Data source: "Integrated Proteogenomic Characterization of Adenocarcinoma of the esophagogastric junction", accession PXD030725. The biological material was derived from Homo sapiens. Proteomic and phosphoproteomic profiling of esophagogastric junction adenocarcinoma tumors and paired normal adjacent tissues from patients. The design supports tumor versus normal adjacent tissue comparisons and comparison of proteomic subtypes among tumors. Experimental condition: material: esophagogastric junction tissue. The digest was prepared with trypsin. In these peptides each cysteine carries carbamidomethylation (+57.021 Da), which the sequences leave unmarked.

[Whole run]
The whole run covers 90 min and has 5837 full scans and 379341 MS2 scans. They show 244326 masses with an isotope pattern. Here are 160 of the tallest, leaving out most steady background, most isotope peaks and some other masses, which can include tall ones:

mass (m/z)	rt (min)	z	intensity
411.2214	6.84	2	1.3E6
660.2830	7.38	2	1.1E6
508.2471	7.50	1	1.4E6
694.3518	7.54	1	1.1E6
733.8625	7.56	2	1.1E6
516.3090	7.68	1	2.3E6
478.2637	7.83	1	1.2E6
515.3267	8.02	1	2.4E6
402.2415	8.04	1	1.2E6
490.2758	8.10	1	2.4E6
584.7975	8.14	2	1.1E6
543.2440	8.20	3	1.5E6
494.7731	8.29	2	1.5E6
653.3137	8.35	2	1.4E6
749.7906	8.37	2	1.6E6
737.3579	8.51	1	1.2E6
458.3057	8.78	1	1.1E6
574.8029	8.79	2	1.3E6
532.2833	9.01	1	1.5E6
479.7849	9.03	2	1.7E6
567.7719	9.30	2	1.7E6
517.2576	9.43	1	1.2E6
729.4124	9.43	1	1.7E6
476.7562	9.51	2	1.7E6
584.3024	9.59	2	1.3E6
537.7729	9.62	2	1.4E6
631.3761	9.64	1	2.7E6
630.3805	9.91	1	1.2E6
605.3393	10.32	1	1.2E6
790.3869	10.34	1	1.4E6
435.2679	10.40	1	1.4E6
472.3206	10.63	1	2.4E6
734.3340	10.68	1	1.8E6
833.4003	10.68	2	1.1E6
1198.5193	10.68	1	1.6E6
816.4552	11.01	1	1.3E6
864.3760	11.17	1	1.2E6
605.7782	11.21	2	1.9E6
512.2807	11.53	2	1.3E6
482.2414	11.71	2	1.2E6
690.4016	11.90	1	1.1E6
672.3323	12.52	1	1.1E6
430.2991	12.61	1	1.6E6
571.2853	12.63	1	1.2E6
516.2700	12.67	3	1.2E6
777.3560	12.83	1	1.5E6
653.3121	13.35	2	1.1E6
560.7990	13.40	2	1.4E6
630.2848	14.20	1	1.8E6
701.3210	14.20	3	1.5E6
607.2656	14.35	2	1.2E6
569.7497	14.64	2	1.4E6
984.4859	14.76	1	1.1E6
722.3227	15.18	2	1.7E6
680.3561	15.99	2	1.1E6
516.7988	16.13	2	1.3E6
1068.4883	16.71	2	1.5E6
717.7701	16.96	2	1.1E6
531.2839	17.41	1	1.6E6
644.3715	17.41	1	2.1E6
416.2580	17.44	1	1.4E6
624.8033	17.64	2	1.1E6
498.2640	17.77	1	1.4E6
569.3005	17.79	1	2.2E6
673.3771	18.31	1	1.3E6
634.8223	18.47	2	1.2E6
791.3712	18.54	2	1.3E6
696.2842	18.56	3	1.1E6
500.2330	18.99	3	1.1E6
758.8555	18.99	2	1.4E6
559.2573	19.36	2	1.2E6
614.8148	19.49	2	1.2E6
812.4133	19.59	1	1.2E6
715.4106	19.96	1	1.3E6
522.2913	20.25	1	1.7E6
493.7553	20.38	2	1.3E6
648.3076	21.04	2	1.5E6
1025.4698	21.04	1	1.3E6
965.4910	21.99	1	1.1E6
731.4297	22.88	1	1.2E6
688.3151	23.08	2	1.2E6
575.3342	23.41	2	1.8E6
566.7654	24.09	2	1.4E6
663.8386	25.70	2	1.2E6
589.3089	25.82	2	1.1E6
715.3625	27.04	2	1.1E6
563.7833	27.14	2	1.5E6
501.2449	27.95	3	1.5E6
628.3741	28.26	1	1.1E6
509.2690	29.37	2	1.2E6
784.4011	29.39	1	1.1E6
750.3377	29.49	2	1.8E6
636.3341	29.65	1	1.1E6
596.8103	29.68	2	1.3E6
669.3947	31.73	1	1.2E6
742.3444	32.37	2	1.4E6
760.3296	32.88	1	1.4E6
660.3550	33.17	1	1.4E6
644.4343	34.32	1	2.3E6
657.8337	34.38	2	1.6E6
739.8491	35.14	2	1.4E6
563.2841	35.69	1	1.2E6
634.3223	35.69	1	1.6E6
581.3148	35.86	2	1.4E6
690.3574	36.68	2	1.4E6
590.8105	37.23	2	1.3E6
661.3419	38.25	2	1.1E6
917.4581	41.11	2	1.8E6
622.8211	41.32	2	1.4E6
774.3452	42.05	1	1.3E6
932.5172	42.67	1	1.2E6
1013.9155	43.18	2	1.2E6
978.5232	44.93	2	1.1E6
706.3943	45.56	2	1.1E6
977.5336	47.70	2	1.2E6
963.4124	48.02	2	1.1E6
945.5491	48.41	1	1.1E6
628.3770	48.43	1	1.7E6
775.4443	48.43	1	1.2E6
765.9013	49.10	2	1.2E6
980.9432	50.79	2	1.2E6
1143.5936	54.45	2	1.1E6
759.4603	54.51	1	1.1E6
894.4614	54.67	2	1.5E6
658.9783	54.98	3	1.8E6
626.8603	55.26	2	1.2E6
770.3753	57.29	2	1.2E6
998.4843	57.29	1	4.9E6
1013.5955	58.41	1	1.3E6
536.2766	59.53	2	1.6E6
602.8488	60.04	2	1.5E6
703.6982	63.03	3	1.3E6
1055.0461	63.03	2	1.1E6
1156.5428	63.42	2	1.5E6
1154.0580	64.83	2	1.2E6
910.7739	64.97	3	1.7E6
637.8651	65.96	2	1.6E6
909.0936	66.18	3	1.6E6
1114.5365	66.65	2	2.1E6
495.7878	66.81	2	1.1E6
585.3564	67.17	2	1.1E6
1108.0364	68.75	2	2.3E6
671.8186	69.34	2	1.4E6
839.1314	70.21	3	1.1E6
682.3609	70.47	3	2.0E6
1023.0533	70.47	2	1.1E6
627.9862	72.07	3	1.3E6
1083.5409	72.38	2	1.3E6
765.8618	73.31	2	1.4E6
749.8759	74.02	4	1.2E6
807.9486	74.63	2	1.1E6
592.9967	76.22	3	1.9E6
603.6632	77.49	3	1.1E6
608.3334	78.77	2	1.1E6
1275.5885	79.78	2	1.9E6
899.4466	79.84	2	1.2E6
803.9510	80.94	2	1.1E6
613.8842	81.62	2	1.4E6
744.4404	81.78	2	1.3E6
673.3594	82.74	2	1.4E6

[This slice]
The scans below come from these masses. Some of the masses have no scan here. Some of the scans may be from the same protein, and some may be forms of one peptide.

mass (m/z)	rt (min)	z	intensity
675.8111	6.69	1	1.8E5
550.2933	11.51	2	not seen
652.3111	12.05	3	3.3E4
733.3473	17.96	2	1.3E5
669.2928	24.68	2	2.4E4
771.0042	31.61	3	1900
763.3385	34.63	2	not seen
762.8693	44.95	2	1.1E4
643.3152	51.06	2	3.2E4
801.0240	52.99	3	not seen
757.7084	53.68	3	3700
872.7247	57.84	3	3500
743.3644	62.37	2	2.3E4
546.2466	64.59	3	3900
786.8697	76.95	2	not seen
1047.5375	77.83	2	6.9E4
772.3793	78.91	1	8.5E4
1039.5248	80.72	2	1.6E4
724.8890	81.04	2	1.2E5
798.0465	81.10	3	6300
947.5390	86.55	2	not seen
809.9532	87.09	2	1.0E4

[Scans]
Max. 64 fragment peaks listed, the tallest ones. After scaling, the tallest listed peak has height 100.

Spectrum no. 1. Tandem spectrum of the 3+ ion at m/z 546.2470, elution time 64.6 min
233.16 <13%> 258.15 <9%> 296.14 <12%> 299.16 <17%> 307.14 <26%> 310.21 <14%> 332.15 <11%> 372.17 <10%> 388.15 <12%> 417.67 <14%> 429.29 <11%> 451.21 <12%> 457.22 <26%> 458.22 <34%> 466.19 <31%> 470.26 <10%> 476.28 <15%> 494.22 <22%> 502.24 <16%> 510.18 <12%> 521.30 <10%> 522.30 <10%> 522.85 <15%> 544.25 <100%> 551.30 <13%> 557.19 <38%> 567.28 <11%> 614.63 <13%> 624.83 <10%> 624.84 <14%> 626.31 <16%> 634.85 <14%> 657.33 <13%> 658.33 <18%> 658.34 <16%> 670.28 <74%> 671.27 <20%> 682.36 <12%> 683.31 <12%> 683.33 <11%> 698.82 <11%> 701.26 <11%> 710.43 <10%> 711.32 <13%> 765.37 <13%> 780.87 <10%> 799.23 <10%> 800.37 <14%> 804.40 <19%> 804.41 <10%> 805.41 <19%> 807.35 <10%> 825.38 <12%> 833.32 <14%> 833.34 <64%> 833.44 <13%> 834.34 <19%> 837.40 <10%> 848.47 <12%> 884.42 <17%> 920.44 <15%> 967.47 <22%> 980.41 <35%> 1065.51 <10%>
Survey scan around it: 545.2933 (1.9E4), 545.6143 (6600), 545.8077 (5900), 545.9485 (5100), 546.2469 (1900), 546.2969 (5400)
Fragment ions:
- 457.22: y4
- 544.25: y5
- 557.19: b4
- 657.33: y6
- 670.28: b5
- 804.40: y7
- 833.34: b6
- 967.47: y8
- 980.41: b7
Best match: VHCCLYFISPFGH
Confidence in the match: firm

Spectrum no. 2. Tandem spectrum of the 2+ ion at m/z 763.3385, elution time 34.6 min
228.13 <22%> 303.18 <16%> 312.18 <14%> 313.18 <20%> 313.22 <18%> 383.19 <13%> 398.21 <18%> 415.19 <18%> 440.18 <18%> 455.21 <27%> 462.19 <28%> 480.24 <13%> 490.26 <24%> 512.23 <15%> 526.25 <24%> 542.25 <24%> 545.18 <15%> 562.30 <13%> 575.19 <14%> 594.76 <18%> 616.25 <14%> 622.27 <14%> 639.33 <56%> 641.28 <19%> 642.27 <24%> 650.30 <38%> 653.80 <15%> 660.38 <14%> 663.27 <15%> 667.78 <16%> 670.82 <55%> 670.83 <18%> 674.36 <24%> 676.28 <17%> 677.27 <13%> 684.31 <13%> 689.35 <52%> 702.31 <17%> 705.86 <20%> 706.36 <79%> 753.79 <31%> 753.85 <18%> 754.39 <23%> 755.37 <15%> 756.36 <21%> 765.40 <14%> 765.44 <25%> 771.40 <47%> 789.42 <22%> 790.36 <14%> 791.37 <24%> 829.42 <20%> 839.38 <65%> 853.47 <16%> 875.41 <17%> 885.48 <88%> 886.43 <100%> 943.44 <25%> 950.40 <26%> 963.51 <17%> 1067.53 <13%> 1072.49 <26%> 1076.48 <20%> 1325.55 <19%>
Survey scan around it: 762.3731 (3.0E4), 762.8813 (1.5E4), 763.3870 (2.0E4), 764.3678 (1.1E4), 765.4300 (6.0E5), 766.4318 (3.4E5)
Fragment ions:
- 462.19: y4
- 663.27: y11^2
- 790.36: y7
- 950.40: y8
- 1325.55: y11
Best match: SLNNFCSQIGDDR
Confidence in the match: tentative

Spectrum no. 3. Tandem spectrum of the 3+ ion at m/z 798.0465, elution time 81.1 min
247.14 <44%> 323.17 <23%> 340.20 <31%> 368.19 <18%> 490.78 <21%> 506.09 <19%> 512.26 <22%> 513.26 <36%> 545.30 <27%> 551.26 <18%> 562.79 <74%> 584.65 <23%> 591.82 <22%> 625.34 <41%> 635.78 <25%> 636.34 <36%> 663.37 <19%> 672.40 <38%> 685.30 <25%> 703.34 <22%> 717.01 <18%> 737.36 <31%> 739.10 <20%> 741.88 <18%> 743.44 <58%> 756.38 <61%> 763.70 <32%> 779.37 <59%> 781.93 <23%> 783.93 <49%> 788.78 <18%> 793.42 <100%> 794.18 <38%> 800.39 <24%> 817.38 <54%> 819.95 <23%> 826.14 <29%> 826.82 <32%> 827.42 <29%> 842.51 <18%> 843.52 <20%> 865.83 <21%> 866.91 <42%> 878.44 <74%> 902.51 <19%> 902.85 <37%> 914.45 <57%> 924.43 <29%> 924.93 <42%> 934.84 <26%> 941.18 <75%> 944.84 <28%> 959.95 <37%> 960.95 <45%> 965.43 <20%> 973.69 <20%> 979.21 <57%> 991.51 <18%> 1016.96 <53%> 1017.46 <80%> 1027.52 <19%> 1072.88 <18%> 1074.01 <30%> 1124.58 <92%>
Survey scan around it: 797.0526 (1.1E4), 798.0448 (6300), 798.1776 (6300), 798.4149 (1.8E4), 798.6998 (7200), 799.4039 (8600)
Fragment ions:
- 247.14: b2
- 512.26: y4
- 545.30: b5
- 562.79: y10^2
- 625.34: y5
- 636.34: y11^2
- 737.36: y13^2
- 756.38: y6
- 817.38: y14^2
- 827.42: y7
- 866.91: y15^2
- 914.45: y8
- 924.43: y16^2
- 924.93: y16^2 M+1
- 959.95: y17^2
- 1016.96: y18^2
- 1017.46: y18^2 M+1
- 1027.52: y9
- 1124.58: y10
Best match: FVLNADVCSDFPLSAMLEAHR
Confidence in the match: firm

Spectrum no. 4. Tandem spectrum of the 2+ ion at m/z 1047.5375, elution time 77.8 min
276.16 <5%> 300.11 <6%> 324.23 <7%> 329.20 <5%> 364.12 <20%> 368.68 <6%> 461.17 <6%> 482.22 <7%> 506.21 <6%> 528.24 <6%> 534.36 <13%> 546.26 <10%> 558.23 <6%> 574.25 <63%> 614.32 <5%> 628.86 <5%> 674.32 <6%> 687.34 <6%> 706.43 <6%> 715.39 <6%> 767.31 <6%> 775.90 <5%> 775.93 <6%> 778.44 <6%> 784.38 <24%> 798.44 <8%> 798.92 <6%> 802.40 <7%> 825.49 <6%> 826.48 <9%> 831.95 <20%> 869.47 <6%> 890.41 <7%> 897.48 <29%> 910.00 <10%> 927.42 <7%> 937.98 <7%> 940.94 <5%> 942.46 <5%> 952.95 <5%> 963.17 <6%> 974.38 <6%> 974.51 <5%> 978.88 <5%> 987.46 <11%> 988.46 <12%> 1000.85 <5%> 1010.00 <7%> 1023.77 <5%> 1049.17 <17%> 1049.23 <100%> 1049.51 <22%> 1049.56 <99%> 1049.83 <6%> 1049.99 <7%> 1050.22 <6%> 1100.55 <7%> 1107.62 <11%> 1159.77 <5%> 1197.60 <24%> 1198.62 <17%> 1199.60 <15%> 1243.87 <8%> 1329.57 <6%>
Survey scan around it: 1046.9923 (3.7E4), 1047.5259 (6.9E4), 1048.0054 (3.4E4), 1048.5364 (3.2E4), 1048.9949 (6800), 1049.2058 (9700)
Fragment ions:
- 276.16: y2
- 324.23: int IPI
- 364.12: b3
- 461.17: b4
- 534.36: int PIPIL
- 546.26: a5
- 574.25: b5
- 784.38: b7
- 890.41: y8
- 897.48: b8
- 987.46: y9
- 988.46: y9 M+1
- 1100.55: y10
- 1107.62: b10
- 1197.60: y11
Best match: M(+15.99)ESPIPILPLPTPDAETEK
Confidence in the match: firm

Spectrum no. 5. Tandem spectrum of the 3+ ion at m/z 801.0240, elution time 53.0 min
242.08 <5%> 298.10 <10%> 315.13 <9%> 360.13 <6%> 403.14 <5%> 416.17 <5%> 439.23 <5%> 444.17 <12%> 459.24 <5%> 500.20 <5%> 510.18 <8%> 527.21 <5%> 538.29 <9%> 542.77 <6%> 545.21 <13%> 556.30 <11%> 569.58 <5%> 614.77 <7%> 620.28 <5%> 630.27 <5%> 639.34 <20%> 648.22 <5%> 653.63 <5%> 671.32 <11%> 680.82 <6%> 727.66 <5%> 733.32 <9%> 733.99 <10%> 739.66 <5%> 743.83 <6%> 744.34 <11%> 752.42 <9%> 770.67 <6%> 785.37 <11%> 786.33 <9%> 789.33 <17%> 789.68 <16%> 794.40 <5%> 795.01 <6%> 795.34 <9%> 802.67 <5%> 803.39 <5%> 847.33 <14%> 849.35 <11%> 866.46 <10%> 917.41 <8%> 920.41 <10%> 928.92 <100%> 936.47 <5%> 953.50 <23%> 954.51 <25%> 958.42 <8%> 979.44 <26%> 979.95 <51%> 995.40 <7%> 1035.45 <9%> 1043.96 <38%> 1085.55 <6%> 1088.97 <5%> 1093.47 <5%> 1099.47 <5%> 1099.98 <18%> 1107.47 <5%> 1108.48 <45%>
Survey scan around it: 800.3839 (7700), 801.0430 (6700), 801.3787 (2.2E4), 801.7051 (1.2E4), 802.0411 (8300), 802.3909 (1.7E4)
Fragment ions:
- 298.10: b3-NH3
- 315.13: b3
- 416.17: a4
- 444.17: b4
- 527.21: b5-H2O
- 545.21: b5
- 743.83: y11^2
- 744.34: y11^2 M+1
- 795.01: precursor-H2O^3
- 795.34: precursor-NH3^3
- 847.33: y6
- 920.41: y14-NH3^2
- 928.92: y14^2
- 979.44: y15^2
- 979.95: y15^2 M+1
- 1035.45: y16-NH3^2
- 1043.96: y16^2
- 1099.47: y17-H2O^2
- 1099.98: y17-NH3^2
- 1107.47: y8
- 1108.48: y17^2
Best match: GQEETPSWEHILFTCCHNR
Confidence in the match: good

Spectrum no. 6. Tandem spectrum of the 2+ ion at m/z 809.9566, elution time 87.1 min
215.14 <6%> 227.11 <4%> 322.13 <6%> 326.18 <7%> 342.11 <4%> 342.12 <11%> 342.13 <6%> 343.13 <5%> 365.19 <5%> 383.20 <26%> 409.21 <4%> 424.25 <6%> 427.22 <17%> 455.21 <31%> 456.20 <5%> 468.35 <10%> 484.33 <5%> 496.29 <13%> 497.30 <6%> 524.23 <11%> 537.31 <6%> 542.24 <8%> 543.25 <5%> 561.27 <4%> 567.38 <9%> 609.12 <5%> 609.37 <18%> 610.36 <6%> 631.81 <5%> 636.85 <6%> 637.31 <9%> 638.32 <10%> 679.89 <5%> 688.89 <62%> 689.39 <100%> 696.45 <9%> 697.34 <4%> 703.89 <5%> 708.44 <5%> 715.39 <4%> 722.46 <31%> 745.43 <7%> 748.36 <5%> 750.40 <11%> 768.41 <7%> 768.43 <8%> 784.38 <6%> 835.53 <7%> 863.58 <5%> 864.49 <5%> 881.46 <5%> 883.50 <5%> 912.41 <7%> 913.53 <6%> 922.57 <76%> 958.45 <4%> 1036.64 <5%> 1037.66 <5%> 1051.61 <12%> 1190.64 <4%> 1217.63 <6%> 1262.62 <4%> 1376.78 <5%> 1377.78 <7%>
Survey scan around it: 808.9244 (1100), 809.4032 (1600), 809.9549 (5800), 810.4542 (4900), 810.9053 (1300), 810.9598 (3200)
Fragment ions:
- 215.14: a2
- 227.11: y2
- 326.18: y3
- 342.13: int PDE
- 365.19: y4-H2O
- 383.20: y4
- 427.22: a4
- 455.21: b4
- 496.29: y5
- 609.37: y6
- 679.89: y13-H2O^2
- 688.89: y13^2
- 689.39: y13^2 M+1
- 697.34: b6
- 722.46: y7
- 745.43: y14^2
- 784.38: b7
- 835.53: y8
- 922.57: y9
- 1376.78: y13
- 1377.78: y13 M+1
Best match: EIPDEISILLLGVAH
Confidence in the match: firm

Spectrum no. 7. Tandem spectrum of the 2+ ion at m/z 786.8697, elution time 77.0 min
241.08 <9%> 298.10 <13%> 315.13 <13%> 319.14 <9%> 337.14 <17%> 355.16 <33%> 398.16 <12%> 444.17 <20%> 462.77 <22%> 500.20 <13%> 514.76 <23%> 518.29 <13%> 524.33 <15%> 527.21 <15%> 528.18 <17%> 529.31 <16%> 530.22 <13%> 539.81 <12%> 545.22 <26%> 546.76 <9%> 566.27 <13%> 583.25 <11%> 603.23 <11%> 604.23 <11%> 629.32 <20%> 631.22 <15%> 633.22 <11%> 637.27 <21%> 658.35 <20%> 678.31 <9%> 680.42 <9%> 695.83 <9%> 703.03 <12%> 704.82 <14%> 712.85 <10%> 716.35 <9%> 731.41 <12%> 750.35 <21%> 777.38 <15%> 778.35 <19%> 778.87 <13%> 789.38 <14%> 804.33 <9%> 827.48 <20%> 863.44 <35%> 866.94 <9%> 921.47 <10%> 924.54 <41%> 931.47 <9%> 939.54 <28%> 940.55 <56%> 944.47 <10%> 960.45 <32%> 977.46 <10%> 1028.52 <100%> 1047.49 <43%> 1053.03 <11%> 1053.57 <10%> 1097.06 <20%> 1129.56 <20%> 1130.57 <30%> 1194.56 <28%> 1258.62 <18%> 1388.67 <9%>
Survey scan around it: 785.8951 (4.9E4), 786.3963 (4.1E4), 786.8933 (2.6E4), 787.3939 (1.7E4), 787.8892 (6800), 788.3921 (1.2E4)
Against scan 5, this peptide measures about 828.33 Da lighter. The peaks in common include that scan's b3, b4 and b5. Shifted by that mass, divided by the ion's charge: that scan's y14^2 to 514.76 (y8^2 here).
Fragment ions:
- 298.10: b3-NH3
- 315.13: b3
- 444.17: b4
- 514.76: y8^2
- 527.21: b5-H2O
- 528.18: b5-NH3
- 529.31: y4
- 545.22: b5
- 566.27: int WEHI
- 637.27: int PSWEH
- 658.35: y5
- 750.35: int PSWEHI
- 778.35: precursor-NH3^2
- 931.47: y7
- 1028.52: y8
- 1129.56: y9
- 1258.62: y10
Best match: GQEETPSWEHILF
Confidence in the match: firm

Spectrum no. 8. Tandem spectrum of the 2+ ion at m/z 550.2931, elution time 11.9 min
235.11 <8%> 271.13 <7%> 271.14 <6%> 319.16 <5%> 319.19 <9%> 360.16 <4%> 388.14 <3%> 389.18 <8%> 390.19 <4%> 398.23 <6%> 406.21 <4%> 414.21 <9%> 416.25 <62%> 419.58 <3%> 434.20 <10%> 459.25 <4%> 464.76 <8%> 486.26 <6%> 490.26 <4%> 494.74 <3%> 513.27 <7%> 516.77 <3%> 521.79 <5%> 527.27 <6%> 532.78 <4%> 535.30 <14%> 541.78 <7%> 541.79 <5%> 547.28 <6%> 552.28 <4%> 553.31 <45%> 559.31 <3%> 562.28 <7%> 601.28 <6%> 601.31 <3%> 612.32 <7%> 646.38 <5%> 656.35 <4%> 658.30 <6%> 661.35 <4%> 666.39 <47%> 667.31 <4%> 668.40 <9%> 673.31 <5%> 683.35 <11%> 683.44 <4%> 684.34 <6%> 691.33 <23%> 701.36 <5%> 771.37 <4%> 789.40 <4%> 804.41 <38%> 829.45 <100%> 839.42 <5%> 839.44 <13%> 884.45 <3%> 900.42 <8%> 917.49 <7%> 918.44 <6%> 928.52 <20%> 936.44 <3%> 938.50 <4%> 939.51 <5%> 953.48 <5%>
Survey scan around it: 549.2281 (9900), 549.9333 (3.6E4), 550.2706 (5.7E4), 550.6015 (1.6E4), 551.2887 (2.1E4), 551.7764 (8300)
Fragment ions:
- 319.19: y3
- 398.23: y4-H2O
- 406.21: a4
- 414.21: int YIH
- 416.25: y4
- 434.20: b4
- 464.76: y8^2
- 513.27: y9-NH3^2
- 521.79: y9^2
- 535.30: y5-H2O
- 541.78: precursor-NH3^2
- 547.28: b5
- 553.31: y5
- 666.39: y6
- 667.31: b6-NH3
- 684.34: b6
- 829.45: y7
- 928.52: y8
- 936.44: b9-NH3
- 953.48: b9
Best match: GNVYIHPTAK
Confidence in the match: firm

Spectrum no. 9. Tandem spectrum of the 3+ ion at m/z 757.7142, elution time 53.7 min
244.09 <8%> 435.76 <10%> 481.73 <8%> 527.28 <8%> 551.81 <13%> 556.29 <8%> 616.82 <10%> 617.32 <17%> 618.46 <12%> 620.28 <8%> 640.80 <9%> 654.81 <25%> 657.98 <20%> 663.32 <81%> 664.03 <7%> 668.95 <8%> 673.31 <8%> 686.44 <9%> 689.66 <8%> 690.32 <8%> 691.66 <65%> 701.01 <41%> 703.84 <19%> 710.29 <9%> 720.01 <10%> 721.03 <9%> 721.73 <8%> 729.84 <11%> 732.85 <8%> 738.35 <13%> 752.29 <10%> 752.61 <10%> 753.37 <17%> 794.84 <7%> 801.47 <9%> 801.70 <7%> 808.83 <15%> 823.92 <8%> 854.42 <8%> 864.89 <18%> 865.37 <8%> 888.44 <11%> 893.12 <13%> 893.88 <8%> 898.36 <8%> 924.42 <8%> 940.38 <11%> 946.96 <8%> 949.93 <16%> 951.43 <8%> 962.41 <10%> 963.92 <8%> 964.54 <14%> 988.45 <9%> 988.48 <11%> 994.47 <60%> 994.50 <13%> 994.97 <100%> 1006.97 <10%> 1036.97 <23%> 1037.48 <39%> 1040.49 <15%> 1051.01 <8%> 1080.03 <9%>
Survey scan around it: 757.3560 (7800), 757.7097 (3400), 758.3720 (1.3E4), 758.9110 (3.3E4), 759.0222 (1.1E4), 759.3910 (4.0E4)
Fragment ions:
- 616.82: y10^2
- 663.32: y17^3
- 686.44: y6
- 701.01: y18^3
- 801.47: y7
- 823.92: y14^2
- 888.44: y15^2
- 949.93: b17^2
- 964.54: y8
- 994.47: y17^2
- 994.97: y17^2 M+1
- 1051.01: y18^2
Best match: LGLPDENKGDMHYDAEIILK
Confidence in the match: good

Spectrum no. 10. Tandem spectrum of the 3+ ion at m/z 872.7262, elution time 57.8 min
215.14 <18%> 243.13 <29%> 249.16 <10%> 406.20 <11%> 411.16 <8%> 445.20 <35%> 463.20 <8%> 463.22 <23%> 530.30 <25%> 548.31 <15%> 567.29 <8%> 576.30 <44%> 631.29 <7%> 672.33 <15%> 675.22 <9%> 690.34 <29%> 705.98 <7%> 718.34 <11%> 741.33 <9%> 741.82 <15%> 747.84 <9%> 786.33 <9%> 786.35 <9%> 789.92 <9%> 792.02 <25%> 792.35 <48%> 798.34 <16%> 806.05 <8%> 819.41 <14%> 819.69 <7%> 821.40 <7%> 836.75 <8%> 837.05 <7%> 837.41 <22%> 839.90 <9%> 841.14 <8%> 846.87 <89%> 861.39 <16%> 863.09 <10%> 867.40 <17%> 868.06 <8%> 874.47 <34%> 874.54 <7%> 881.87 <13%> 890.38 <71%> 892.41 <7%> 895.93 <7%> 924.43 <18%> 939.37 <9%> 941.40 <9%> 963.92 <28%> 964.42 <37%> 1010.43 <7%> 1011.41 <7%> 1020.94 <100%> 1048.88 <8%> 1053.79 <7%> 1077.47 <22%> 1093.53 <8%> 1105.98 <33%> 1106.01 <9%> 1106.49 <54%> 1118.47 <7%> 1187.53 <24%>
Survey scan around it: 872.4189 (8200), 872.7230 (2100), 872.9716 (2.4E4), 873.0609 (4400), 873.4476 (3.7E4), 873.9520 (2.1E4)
Fragment ions:
- 215.14: a2
- 243.13: b2
- 406.20: b3
- 411.16: y8-NH3^2
- 445.20: b4-H2O
- 463.22: b4
- 548.31: a5
- 576.30: b5
- 672.33: b6-H2O
- 690.34: b6
- 798.34: y15^2
- 819.41: b7-H2O
- 837.41: b7
- 846.87: y16^2
- 881.87: y17-NH3^2
- 890.38: y17^2
- 924.43: b8
- 939.37: y9
- 963.92: y18^2
- 964.42: y18^2 M+1
- 1010.43: y10
- 1020.94: y19^2
- 1077.47: y20^2
- 1105.98: y21^2
- 1106.49: y11-NH3
- 1187.53: y22^2
Best match: EIYGINFSPN(+0.98)GYHIATGSGDNTCK
Confidence in the match: fair
Other contenders: EIYGINFSPNGYHIATGSGDN(+0.98)TCK (speculative)

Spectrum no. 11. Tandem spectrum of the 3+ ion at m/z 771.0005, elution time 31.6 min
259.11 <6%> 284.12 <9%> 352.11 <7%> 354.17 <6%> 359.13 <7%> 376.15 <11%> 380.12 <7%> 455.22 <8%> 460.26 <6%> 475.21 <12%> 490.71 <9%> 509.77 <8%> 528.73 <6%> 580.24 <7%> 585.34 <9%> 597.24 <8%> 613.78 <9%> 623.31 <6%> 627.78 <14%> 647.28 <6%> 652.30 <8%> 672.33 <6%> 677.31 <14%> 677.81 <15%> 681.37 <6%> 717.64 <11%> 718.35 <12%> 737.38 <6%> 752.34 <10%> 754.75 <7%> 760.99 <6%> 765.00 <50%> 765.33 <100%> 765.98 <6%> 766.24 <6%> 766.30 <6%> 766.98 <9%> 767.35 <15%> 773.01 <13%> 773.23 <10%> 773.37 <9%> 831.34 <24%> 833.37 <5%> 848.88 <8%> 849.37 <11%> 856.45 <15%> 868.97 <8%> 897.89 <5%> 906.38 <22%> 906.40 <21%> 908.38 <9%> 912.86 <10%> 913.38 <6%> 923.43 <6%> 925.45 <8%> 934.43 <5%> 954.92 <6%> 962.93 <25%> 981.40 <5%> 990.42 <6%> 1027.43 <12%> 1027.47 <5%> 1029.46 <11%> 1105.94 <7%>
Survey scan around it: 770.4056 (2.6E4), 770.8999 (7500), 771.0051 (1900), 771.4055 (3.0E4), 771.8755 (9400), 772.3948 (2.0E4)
Fragment ions:
- 490.71: y8^2
- 597.24: b5-H2O
- 765.00: precursor-H2O^3
- 765.33: precursor-NH3^3
- 767.35: y14^2
- 848.88: y15^2
- 897.89: y16-NH3^2
- 906.38: y16^2
- 934.43: b7
- 962.93: y17^2
- 1027.47: y18^2
Best match: QEEIDYRPDGGAGDADFHYR
Confidence in the match: good

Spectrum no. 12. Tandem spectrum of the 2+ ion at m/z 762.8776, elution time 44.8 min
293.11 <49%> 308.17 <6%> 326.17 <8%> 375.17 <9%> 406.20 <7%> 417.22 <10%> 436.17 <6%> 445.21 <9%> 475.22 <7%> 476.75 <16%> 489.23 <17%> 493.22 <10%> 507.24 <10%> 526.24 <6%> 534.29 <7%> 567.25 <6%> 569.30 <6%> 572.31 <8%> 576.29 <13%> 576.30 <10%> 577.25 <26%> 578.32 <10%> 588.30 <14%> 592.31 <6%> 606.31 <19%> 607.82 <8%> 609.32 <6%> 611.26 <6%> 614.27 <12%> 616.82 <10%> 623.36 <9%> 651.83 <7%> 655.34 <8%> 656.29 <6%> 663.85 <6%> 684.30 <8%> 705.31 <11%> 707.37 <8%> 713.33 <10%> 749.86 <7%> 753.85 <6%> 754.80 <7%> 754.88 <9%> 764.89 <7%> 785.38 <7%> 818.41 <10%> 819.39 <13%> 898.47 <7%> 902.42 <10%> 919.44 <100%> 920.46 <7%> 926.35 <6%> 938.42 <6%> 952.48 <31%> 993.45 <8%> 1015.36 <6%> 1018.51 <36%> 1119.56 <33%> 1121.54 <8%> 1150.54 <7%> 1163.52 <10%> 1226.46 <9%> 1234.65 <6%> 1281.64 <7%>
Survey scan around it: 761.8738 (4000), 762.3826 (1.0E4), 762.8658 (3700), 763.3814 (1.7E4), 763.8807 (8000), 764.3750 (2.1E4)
Fragment ions:
- 293.11: b2
- 406.20: b3
- 417.22: y4
- 489.23: b4-H2O
- 507.24: b4
- 577.25: y5
- 578.32: a5
- 588.30: b5-H2O
- 606.31: b5
- 607.82: y11-H2O^2
- 616.82: y11^2
- 705.31: y6
- 707.37: b6
- 818.41: y7
- 902.42: y8-NH3
- 919.44: y8
- 1018.51: y9
- 1119.56: y10
Best match: YEITVTLQCAGNR
Confidence in the match: firm

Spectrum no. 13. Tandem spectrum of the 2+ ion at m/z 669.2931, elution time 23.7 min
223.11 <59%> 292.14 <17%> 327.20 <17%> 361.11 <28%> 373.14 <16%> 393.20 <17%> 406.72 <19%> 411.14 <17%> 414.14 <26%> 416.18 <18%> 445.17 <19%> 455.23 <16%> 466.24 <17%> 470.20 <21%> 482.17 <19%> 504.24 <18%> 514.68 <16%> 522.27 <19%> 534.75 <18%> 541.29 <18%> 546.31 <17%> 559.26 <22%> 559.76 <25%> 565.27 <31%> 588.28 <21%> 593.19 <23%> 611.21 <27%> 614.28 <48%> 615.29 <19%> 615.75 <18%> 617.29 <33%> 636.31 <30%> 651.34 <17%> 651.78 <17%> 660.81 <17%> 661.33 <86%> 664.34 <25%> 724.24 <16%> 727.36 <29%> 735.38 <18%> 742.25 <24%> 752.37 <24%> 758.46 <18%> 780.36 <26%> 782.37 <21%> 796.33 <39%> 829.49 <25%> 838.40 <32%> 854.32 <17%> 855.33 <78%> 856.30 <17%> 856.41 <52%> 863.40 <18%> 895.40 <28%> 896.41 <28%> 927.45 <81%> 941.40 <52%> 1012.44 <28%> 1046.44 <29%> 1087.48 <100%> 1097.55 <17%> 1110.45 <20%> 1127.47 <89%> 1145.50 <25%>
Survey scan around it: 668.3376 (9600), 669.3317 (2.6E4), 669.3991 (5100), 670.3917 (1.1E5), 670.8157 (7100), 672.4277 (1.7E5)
Fragment ions:
- 223.11: a2
- 411.14: b3
- 455.23: y9-H2O^2
- 482.17: b4
- 593.19: b5-H2O
- 611.21: b5
- 614.28: y6
- 727.36: y7
- 838.40: y8-H2O
- 856.41: y8
- 927.45: y9
- 1046.44: b9
- 1087.48: y10
- 1145.50: b10
Best match: SYCAEIAHNVSS
Confidence in the match: firm

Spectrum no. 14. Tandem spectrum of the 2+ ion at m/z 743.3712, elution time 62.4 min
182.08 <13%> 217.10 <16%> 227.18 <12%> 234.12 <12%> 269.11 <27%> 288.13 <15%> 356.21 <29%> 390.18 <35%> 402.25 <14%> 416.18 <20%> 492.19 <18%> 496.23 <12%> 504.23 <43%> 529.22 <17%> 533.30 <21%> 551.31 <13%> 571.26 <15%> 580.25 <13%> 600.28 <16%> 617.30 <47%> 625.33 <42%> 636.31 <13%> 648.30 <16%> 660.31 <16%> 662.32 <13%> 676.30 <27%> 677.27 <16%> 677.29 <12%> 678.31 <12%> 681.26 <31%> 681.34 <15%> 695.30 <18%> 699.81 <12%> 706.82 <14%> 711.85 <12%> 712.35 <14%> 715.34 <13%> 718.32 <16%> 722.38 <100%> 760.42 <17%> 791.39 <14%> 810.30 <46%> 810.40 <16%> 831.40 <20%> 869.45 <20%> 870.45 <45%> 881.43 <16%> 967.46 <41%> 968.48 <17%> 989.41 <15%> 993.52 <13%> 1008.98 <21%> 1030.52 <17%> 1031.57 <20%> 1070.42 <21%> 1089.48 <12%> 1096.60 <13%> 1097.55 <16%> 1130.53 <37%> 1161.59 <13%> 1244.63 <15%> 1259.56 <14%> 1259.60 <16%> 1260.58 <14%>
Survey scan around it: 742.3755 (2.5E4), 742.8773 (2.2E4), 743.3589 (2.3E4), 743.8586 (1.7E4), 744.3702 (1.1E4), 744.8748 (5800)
Fragment ions:
- 227.18: b2
- 356.21: b3
- 402.25: y3
- 678.31: y11-NH3^2
- 791.39: y6-H2O
- 967.46: y8
- 1130.53: y9
- 1259.56: y10
Best match: LLEYSAFMEVQR
Confidence in the match: good

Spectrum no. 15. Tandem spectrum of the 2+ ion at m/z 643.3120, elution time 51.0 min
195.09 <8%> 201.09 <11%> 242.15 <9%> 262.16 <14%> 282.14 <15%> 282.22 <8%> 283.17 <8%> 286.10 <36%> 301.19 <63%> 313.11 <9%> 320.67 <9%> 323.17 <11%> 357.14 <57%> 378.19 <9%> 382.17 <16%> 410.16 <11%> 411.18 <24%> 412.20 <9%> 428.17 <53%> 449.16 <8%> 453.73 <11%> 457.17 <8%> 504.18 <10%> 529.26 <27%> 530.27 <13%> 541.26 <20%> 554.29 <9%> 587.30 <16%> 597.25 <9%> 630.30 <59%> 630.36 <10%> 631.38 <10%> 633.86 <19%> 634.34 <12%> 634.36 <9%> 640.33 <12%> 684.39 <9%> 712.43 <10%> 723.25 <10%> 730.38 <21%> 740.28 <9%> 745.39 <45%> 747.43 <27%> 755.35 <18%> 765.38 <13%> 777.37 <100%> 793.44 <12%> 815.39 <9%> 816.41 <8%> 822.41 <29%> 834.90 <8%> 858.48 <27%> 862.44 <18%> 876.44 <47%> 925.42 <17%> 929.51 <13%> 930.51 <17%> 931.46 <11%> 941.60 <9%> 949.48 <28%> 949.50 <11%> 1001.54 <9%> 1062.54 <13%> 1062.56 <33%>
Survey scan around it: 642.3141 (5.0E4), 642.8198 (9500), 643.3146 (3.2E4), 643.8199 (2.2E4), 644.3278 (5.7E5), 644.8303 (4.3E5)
Fragment ions: no ion series assigned
Best match: unidentified

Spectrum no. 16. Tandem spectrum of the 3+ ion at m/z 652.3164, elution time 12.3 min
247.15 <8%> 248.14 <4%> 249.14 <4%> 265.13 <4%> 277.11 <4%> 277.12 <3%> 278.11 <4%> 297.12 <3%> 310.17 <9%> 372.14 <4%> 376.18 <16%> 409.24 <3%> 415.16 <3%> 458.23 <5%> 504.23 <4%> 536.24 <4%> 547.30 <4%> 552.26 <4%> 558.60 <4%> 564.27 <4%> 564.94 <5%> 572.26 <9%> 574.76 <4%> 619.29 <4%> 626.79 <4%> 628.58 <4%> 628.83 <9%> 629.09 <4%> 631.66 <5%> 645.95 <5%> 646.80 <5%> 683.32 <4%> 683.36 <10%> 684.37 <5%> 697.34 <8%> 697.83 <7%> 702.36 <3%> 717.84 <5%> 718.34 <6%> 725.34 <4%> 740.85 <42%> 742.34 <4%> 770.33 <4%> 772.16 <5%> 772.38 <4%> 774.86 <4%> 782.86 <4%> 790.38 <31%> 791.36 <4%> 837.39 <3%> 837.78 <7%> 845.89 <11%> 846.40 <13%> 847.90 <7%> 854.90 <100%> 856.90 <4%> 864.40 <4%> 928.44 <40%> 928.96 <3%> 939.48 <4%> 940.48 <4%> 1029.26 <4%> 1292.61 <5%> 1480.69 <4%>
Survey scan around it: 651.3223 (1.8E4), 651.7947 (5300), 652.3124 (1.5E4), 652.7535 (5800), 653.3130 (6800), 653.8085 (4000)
Fragment ions:
- 247.15: b2
- 310.17: y2
- 376.18: b3
- 409.24: y3
- 619.29: y16^3
- 646.80: y11^2
- 683.36: y5
- 697.34: y12^2
- 740.85: y13^2
- 790.38: y14^2
- 845.89: y15-H2O^2
- 846.40: y15-NH3^2
- 854.90: y15^2
- 928.44: y16^2
- 939.48: y8
- 1292.61: y11
- 1480.69: y13
Best match: VFEVSTSEHGAQHHVYK
Confidence in the match: firm

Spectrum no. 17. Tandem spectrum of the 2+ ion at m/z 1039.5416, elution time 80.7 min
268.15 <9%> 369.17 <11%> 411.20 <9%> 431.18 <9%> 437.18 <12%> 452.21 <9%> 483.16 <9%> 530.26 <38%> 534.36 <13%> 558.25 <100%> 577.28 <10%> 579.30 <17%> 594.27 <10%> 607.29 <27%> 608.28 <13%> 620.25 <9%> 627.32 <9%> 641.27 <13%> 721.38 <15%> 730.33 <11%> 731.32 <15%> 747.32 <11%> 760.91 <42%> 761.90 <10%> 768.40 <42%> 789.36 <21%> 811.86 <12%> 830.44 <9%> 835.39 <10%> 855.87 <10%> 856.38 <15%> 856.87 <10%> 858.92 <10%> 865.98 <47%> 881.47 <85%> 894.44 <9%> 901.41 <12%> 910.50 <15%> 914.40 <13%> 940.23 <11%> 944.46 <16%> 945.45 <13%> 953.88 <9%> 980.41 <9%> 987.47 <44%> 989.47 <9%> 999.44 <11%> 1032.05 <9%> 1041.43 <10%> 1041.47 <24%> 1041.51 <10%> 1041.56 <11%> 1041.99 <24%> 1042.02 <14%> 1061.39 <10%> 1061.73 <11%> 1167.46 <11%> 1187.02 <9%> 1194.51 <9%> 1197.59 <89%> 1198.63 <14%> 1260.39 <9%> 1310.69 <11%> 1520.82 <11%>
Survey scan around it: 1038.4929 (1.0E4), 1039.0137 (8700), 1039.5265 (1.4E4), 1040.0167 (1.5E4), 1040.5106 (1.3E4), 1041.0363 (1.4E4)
Relative to scan 4, this peptide measures about 15.99 Da lighter. Shared peaks include scan 4's y9 and y11. Moved by the same mass: scan 4's b5 to 558.25, b7 to 768.40, b8 to 881.47.
Fragment ions:
- 431.18: int AETE
- 530.26: a5
- 558.25: b5
- 577.28: y5
- 760.91: y14^2
- 768.40: b7
- 789.36: y7
- 865.98: y16^2
- 881.47: b8
- 987.47: y9
- 1197.59: y11
- 1310.69: y12
- 1520.82: y14
Best match: MESPIPILPLPTPDAETEK
Confidence in the match: good

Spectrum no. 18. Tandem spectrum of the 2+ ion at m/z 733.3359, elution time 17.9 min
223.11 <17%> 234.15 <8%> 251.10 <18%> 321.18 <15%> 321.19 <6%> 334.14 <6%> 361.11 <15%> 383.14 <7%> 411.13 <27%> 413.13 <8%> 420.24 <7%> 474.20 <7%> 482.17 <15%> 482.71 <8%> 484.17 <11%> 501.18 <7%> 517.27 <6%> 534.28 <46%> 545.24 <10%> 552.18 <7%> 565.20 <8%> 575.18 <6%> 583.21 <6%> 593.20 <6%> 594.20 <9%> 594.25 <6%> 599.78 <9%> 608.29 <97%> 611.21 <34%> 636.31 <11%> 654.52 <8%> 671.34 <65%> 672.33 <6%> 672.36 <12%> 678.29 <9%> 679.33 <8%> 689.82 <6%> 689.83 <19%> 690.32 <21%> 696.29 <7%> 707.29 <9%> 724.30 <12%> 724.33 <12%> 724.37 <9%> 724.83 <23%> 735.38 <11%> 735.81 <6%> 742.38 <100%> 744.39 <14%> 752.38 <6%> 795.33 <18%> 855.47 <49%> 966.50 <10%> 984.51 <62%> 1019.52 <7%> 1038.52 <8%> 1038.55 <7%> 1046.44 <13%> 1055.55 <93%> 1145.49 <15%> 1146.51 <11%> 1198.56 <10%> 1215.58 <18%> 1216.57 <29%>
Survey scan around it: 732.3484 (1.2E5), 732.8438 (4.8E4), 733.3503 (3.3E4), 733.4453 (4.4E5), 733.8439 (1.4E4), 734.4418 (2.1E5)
Compared with scan 13, the neutral mass is about 128.09 Da heavier. Recurring here: that scan's b3, b4, b5, b9 and b10. Moved by the same mass: scan 13's y7 to 855.47 (y8 here), y8 to 984.51 (y9 here), y9 to 1055.55 (y10 here), y10 to 1215.58 (y11 here).
Fragment ions:
- 223.11: a2
- 234.15: y2
- 251.10: b2
- 321.18: y3
- 383.14: a3
- 411.13: b3
- 420.24: y4
- 474.20: int CAEI
- 482.17: b4
- 517.27: y5-NH3
- 534.28: y5
- 593.20: b5-H2O
- 599.78: y11-NH3^2
- 608.29: y11^2
- 611.21: b5
- 671.34: y6
- 689.83: y12^2
- 724.30: b6
- 724.33: precursor-H2O^2
- 724.37: y7-H2O
- 724.83: precursor-NH3^2
- 742.38: y7
- 795.33: b7
- 855.47: y8
- 966.50: y9-H2O
- 984.51: y9
- 1038.52: y10-NH3
- 1046.44: b9
- 1055.55: y10
- 1145.49: b10
- 1198.56: y11-NH3
- 1215.58: y11
Best match: SYCAEIAHNVSSK
Confidence in the match: firm

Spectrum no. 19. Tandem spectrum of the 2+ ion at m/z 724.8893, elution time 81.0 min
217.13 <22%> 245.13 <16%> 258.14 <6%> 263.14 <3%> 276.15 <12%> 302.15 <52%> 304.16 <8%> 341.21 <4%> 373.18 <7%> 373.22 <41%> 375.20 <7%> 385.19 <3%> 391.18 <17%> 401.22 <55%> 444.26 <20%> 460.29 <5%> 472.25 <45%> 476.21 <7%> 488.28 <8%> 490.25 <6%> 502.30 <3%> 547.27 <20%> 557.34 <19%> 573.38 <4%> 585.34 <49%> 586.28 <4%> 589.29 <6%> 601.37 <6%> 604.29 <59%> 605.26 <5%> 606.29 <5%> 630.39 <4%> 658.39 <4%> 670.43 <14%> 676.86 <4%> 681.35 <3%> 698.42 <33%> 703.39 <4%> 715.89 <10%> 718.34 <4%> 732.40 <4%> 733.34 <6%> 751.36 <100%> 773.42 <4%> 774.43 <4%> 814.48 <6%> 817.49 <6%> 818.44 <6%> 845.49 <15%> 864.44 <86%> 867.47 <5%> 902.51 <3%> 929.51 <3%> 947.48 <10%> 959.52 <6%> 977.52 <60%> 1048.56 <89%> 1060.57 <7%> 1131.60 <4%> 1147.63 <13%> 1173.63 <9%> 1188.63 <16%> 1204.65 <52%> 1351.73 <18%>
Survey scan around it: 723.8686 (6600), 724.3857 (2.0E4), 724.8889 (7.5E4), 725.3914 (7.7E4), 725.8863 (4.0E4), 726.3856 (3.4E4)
Fragment ions:
- 217.13: a2
- 245.13: b2
- 258.14: y2-H2O
- 276.15: y2
- 302.15: b3
- 304.16: int FGV
- 373.22: a4
- 375.20: int FGVA
- 391.18: y3
- 401.22: b4
- 444.26: a5
- 472.25: b5
- 490.25: y4
- 547.27: y5
- 557.34: a6
- 585.34: b6
- 586.28: y6-H2O
- 604.29: y6
- 670.43: a7
- 698.42: b7
- 715.89: precursor-H2O^2
- 733.34: y7-H2O
- 751.36: y7
- 817.49: a8
- 845.49: b8
- 864.44: y8
- 902.51: b9
- 959.52: b10
- 977.52: y9
- 1048.56: y10
- 1147.63: y11
- 1173.63: b12
- 1204.65: y12
- 1351.73: y13
Best match: PFGVALLFGGVDEK
Confidence in the match: good

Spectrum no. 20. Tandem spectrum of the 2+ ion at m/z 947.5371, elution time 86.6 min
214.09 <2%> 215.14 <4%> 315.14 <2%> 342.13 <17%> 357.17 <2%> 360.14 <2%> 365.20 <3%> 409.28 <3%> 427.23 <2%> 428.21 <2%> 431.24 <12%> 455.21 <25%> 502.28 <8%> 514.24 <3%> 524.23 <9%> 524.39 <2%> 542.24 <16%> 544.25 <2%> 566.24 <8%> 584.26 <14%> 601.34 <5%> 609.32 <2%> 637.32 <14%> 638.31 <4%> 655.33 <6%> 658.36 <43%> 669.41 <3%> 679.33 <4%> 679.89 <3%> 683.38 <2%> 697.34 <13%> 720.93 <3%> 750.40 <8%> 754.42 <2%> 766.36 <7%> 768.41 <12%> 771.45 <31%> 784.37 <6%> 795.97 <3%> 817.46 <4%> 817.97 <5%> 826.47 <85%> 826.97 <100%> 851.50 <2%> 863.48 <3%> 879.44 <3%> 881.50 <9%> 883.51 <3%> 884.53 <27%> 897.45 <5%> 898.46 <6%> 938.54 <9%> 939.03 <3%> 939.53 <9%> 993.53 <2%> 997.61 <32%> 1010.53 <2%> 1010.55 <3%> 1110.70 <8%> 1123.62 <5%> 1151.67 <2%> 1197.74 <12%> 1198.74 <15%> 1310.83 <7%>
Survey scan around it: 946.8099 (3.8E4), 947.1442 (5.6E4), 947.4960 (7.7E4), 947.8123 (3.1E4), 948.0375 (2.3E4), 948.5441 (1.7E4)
Relative to scan 6, the neutral mass is about 275.16 Da heavier. Shared peaks include that scan's b4, b6 and b7. Shifted by that mass: scan 6's y2 to 502.28 (y4 here), y3 to 601.34 (y5 here), y4 to 658.36 (y6 here), y5 to 771.45 (y7 here), y6 to 884.53 (y8 here).
Fragment ions:
- 215.14: a2
- 342.13: int PDE
- 431.24: y3
- 455.21: b4
- 502.28: y4
- 542.24: int PDEIS
- 566.24: b5-H2O
- 584.26: b5
- 601.34: y5
- 655.33: int PDEISI
- 658.36: y6
- 679.33: b6-H2O
- 697.34: b6
- 754.42: y7-NH3
- 766.36: b7-H2O
- 771.45: y7
- 784.37: b7
- 817.46: y15-H2O^2
- 817.97: y15-NH3^2
- 826.47: y15^2
- 826.97: y15^2 M+1
- 879.44: b8-H2O
- 884.53: y8
- 897.45: b8
- 938.54: precursor-H2O^2
- 939.03: precursor-NH3^2
- 997.61: y9
- 1010.55: b9
- 1110.70: y10
- 1123.62: b10
- 1197.74: y11
- 1198.74: y11 M+1
- 1310.83: y12
Best match: EIPDEISILLLGVAHFK
Confidence in the match: firm

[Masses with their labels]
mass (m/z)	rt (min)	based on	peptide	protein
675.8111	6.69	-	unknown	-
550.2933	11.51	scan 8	GNVYIHPTAK	GMPPA
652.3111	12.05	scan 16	VFEVSTSEHGAQHHVYK	TEAD3
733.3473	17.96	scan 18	SYCAEIAHNVSSK	RPL32
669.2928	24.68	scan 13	SYCAEIAHNVSS	RPL32
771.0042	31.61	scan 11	QEEIDYRPDGGAGDADFHYR	CLCC1
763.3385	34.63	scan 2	SLNNFCSQIGDDR (only a guess)	PRPF4, if the peptide is right
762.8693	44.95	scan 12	YEITVTLQCAGNR	SUOX
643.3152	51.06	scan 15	unknown	-
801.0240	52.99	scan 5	GQEETPSWEHILFTCCHNR	NT5C
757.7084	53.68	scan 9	LGLPDENKGDMHYDAEIILK	CLCC1
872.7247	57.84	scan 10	EIYGINFSPN(+0.98)GYHIATGSGDNTCK (uncertain)	PRPF4, if the peptide is right
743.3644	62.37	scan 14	LLEYSAFMEVQR	TEAD3
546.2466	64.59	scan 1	VHCCLYFISPFGH	SEPTIN5 (or a close relative)
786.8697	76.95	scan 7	GQEETPSWEHILF	NT5C
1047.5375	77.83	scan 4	M(+15.99)ESPIPILPLPTPDAETEK	SEPTIN5
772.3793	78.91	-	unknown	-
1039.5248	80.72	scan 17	MESPIPILPLPTPDAETEK	SEPTIN5
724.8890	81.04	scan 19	PFGVALLFGGVDEK	-
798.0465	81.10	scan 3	FVLNADVCSDFPLSAMLEAHR	GMPPA
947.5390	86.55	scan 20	EIPDEISILLLGVAHFK	SERPINF1
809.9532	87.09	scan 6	EIPDEISILLLGVAH	SERPINF1

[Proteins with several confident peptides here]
- Scans 1, 4 and 17: 2 peptides of Septin-5 (SEPTIN5, Q99719). These scans cover residues 153-165 and 325-343 of its 369 residues. 1 of the peptides could also come from a close relative.
- Scans 3 and 8: 2 peptides of Mannose-1-phosphate guanylyltransferase regulatory subunit alpha (GMPPA, Q96IJ6). These scans cover residues 111-131 and 285-294 of its 420 residues.
- Scans 5 and 7: 2 peptides of 5'(3')-deoxyribonucleotidase, cytosolic type (NT5C, Q8TCD5). These scans cover residues 151-169 of its 201 residues.
- Scans 6 and 20: 2 peptides of Pigment epithelium-derived factor (SERPINF1, P36955). These scans cover residues 198-214 of its 418 residues.
- Scans 9 and 11: 2 peptides of Chloride channel CLIC-like protein 1 (CLCC1, Q96S66). These scans cover residues 111-130 and 382-401 of its 551 residues.
- Scans 13 and 18: 2 peptides of Large ribosomal subunit protein eL32 (RPL32, P62910). These scans cover residues 94-106 of its 135 residues.
- Scans 14 and 16: 2 peptides of Transcriptional enhancer factor TEF-5 (TEAD3, Q99594). These scans cover residues 227-238 and 415-431 of its 435 residues.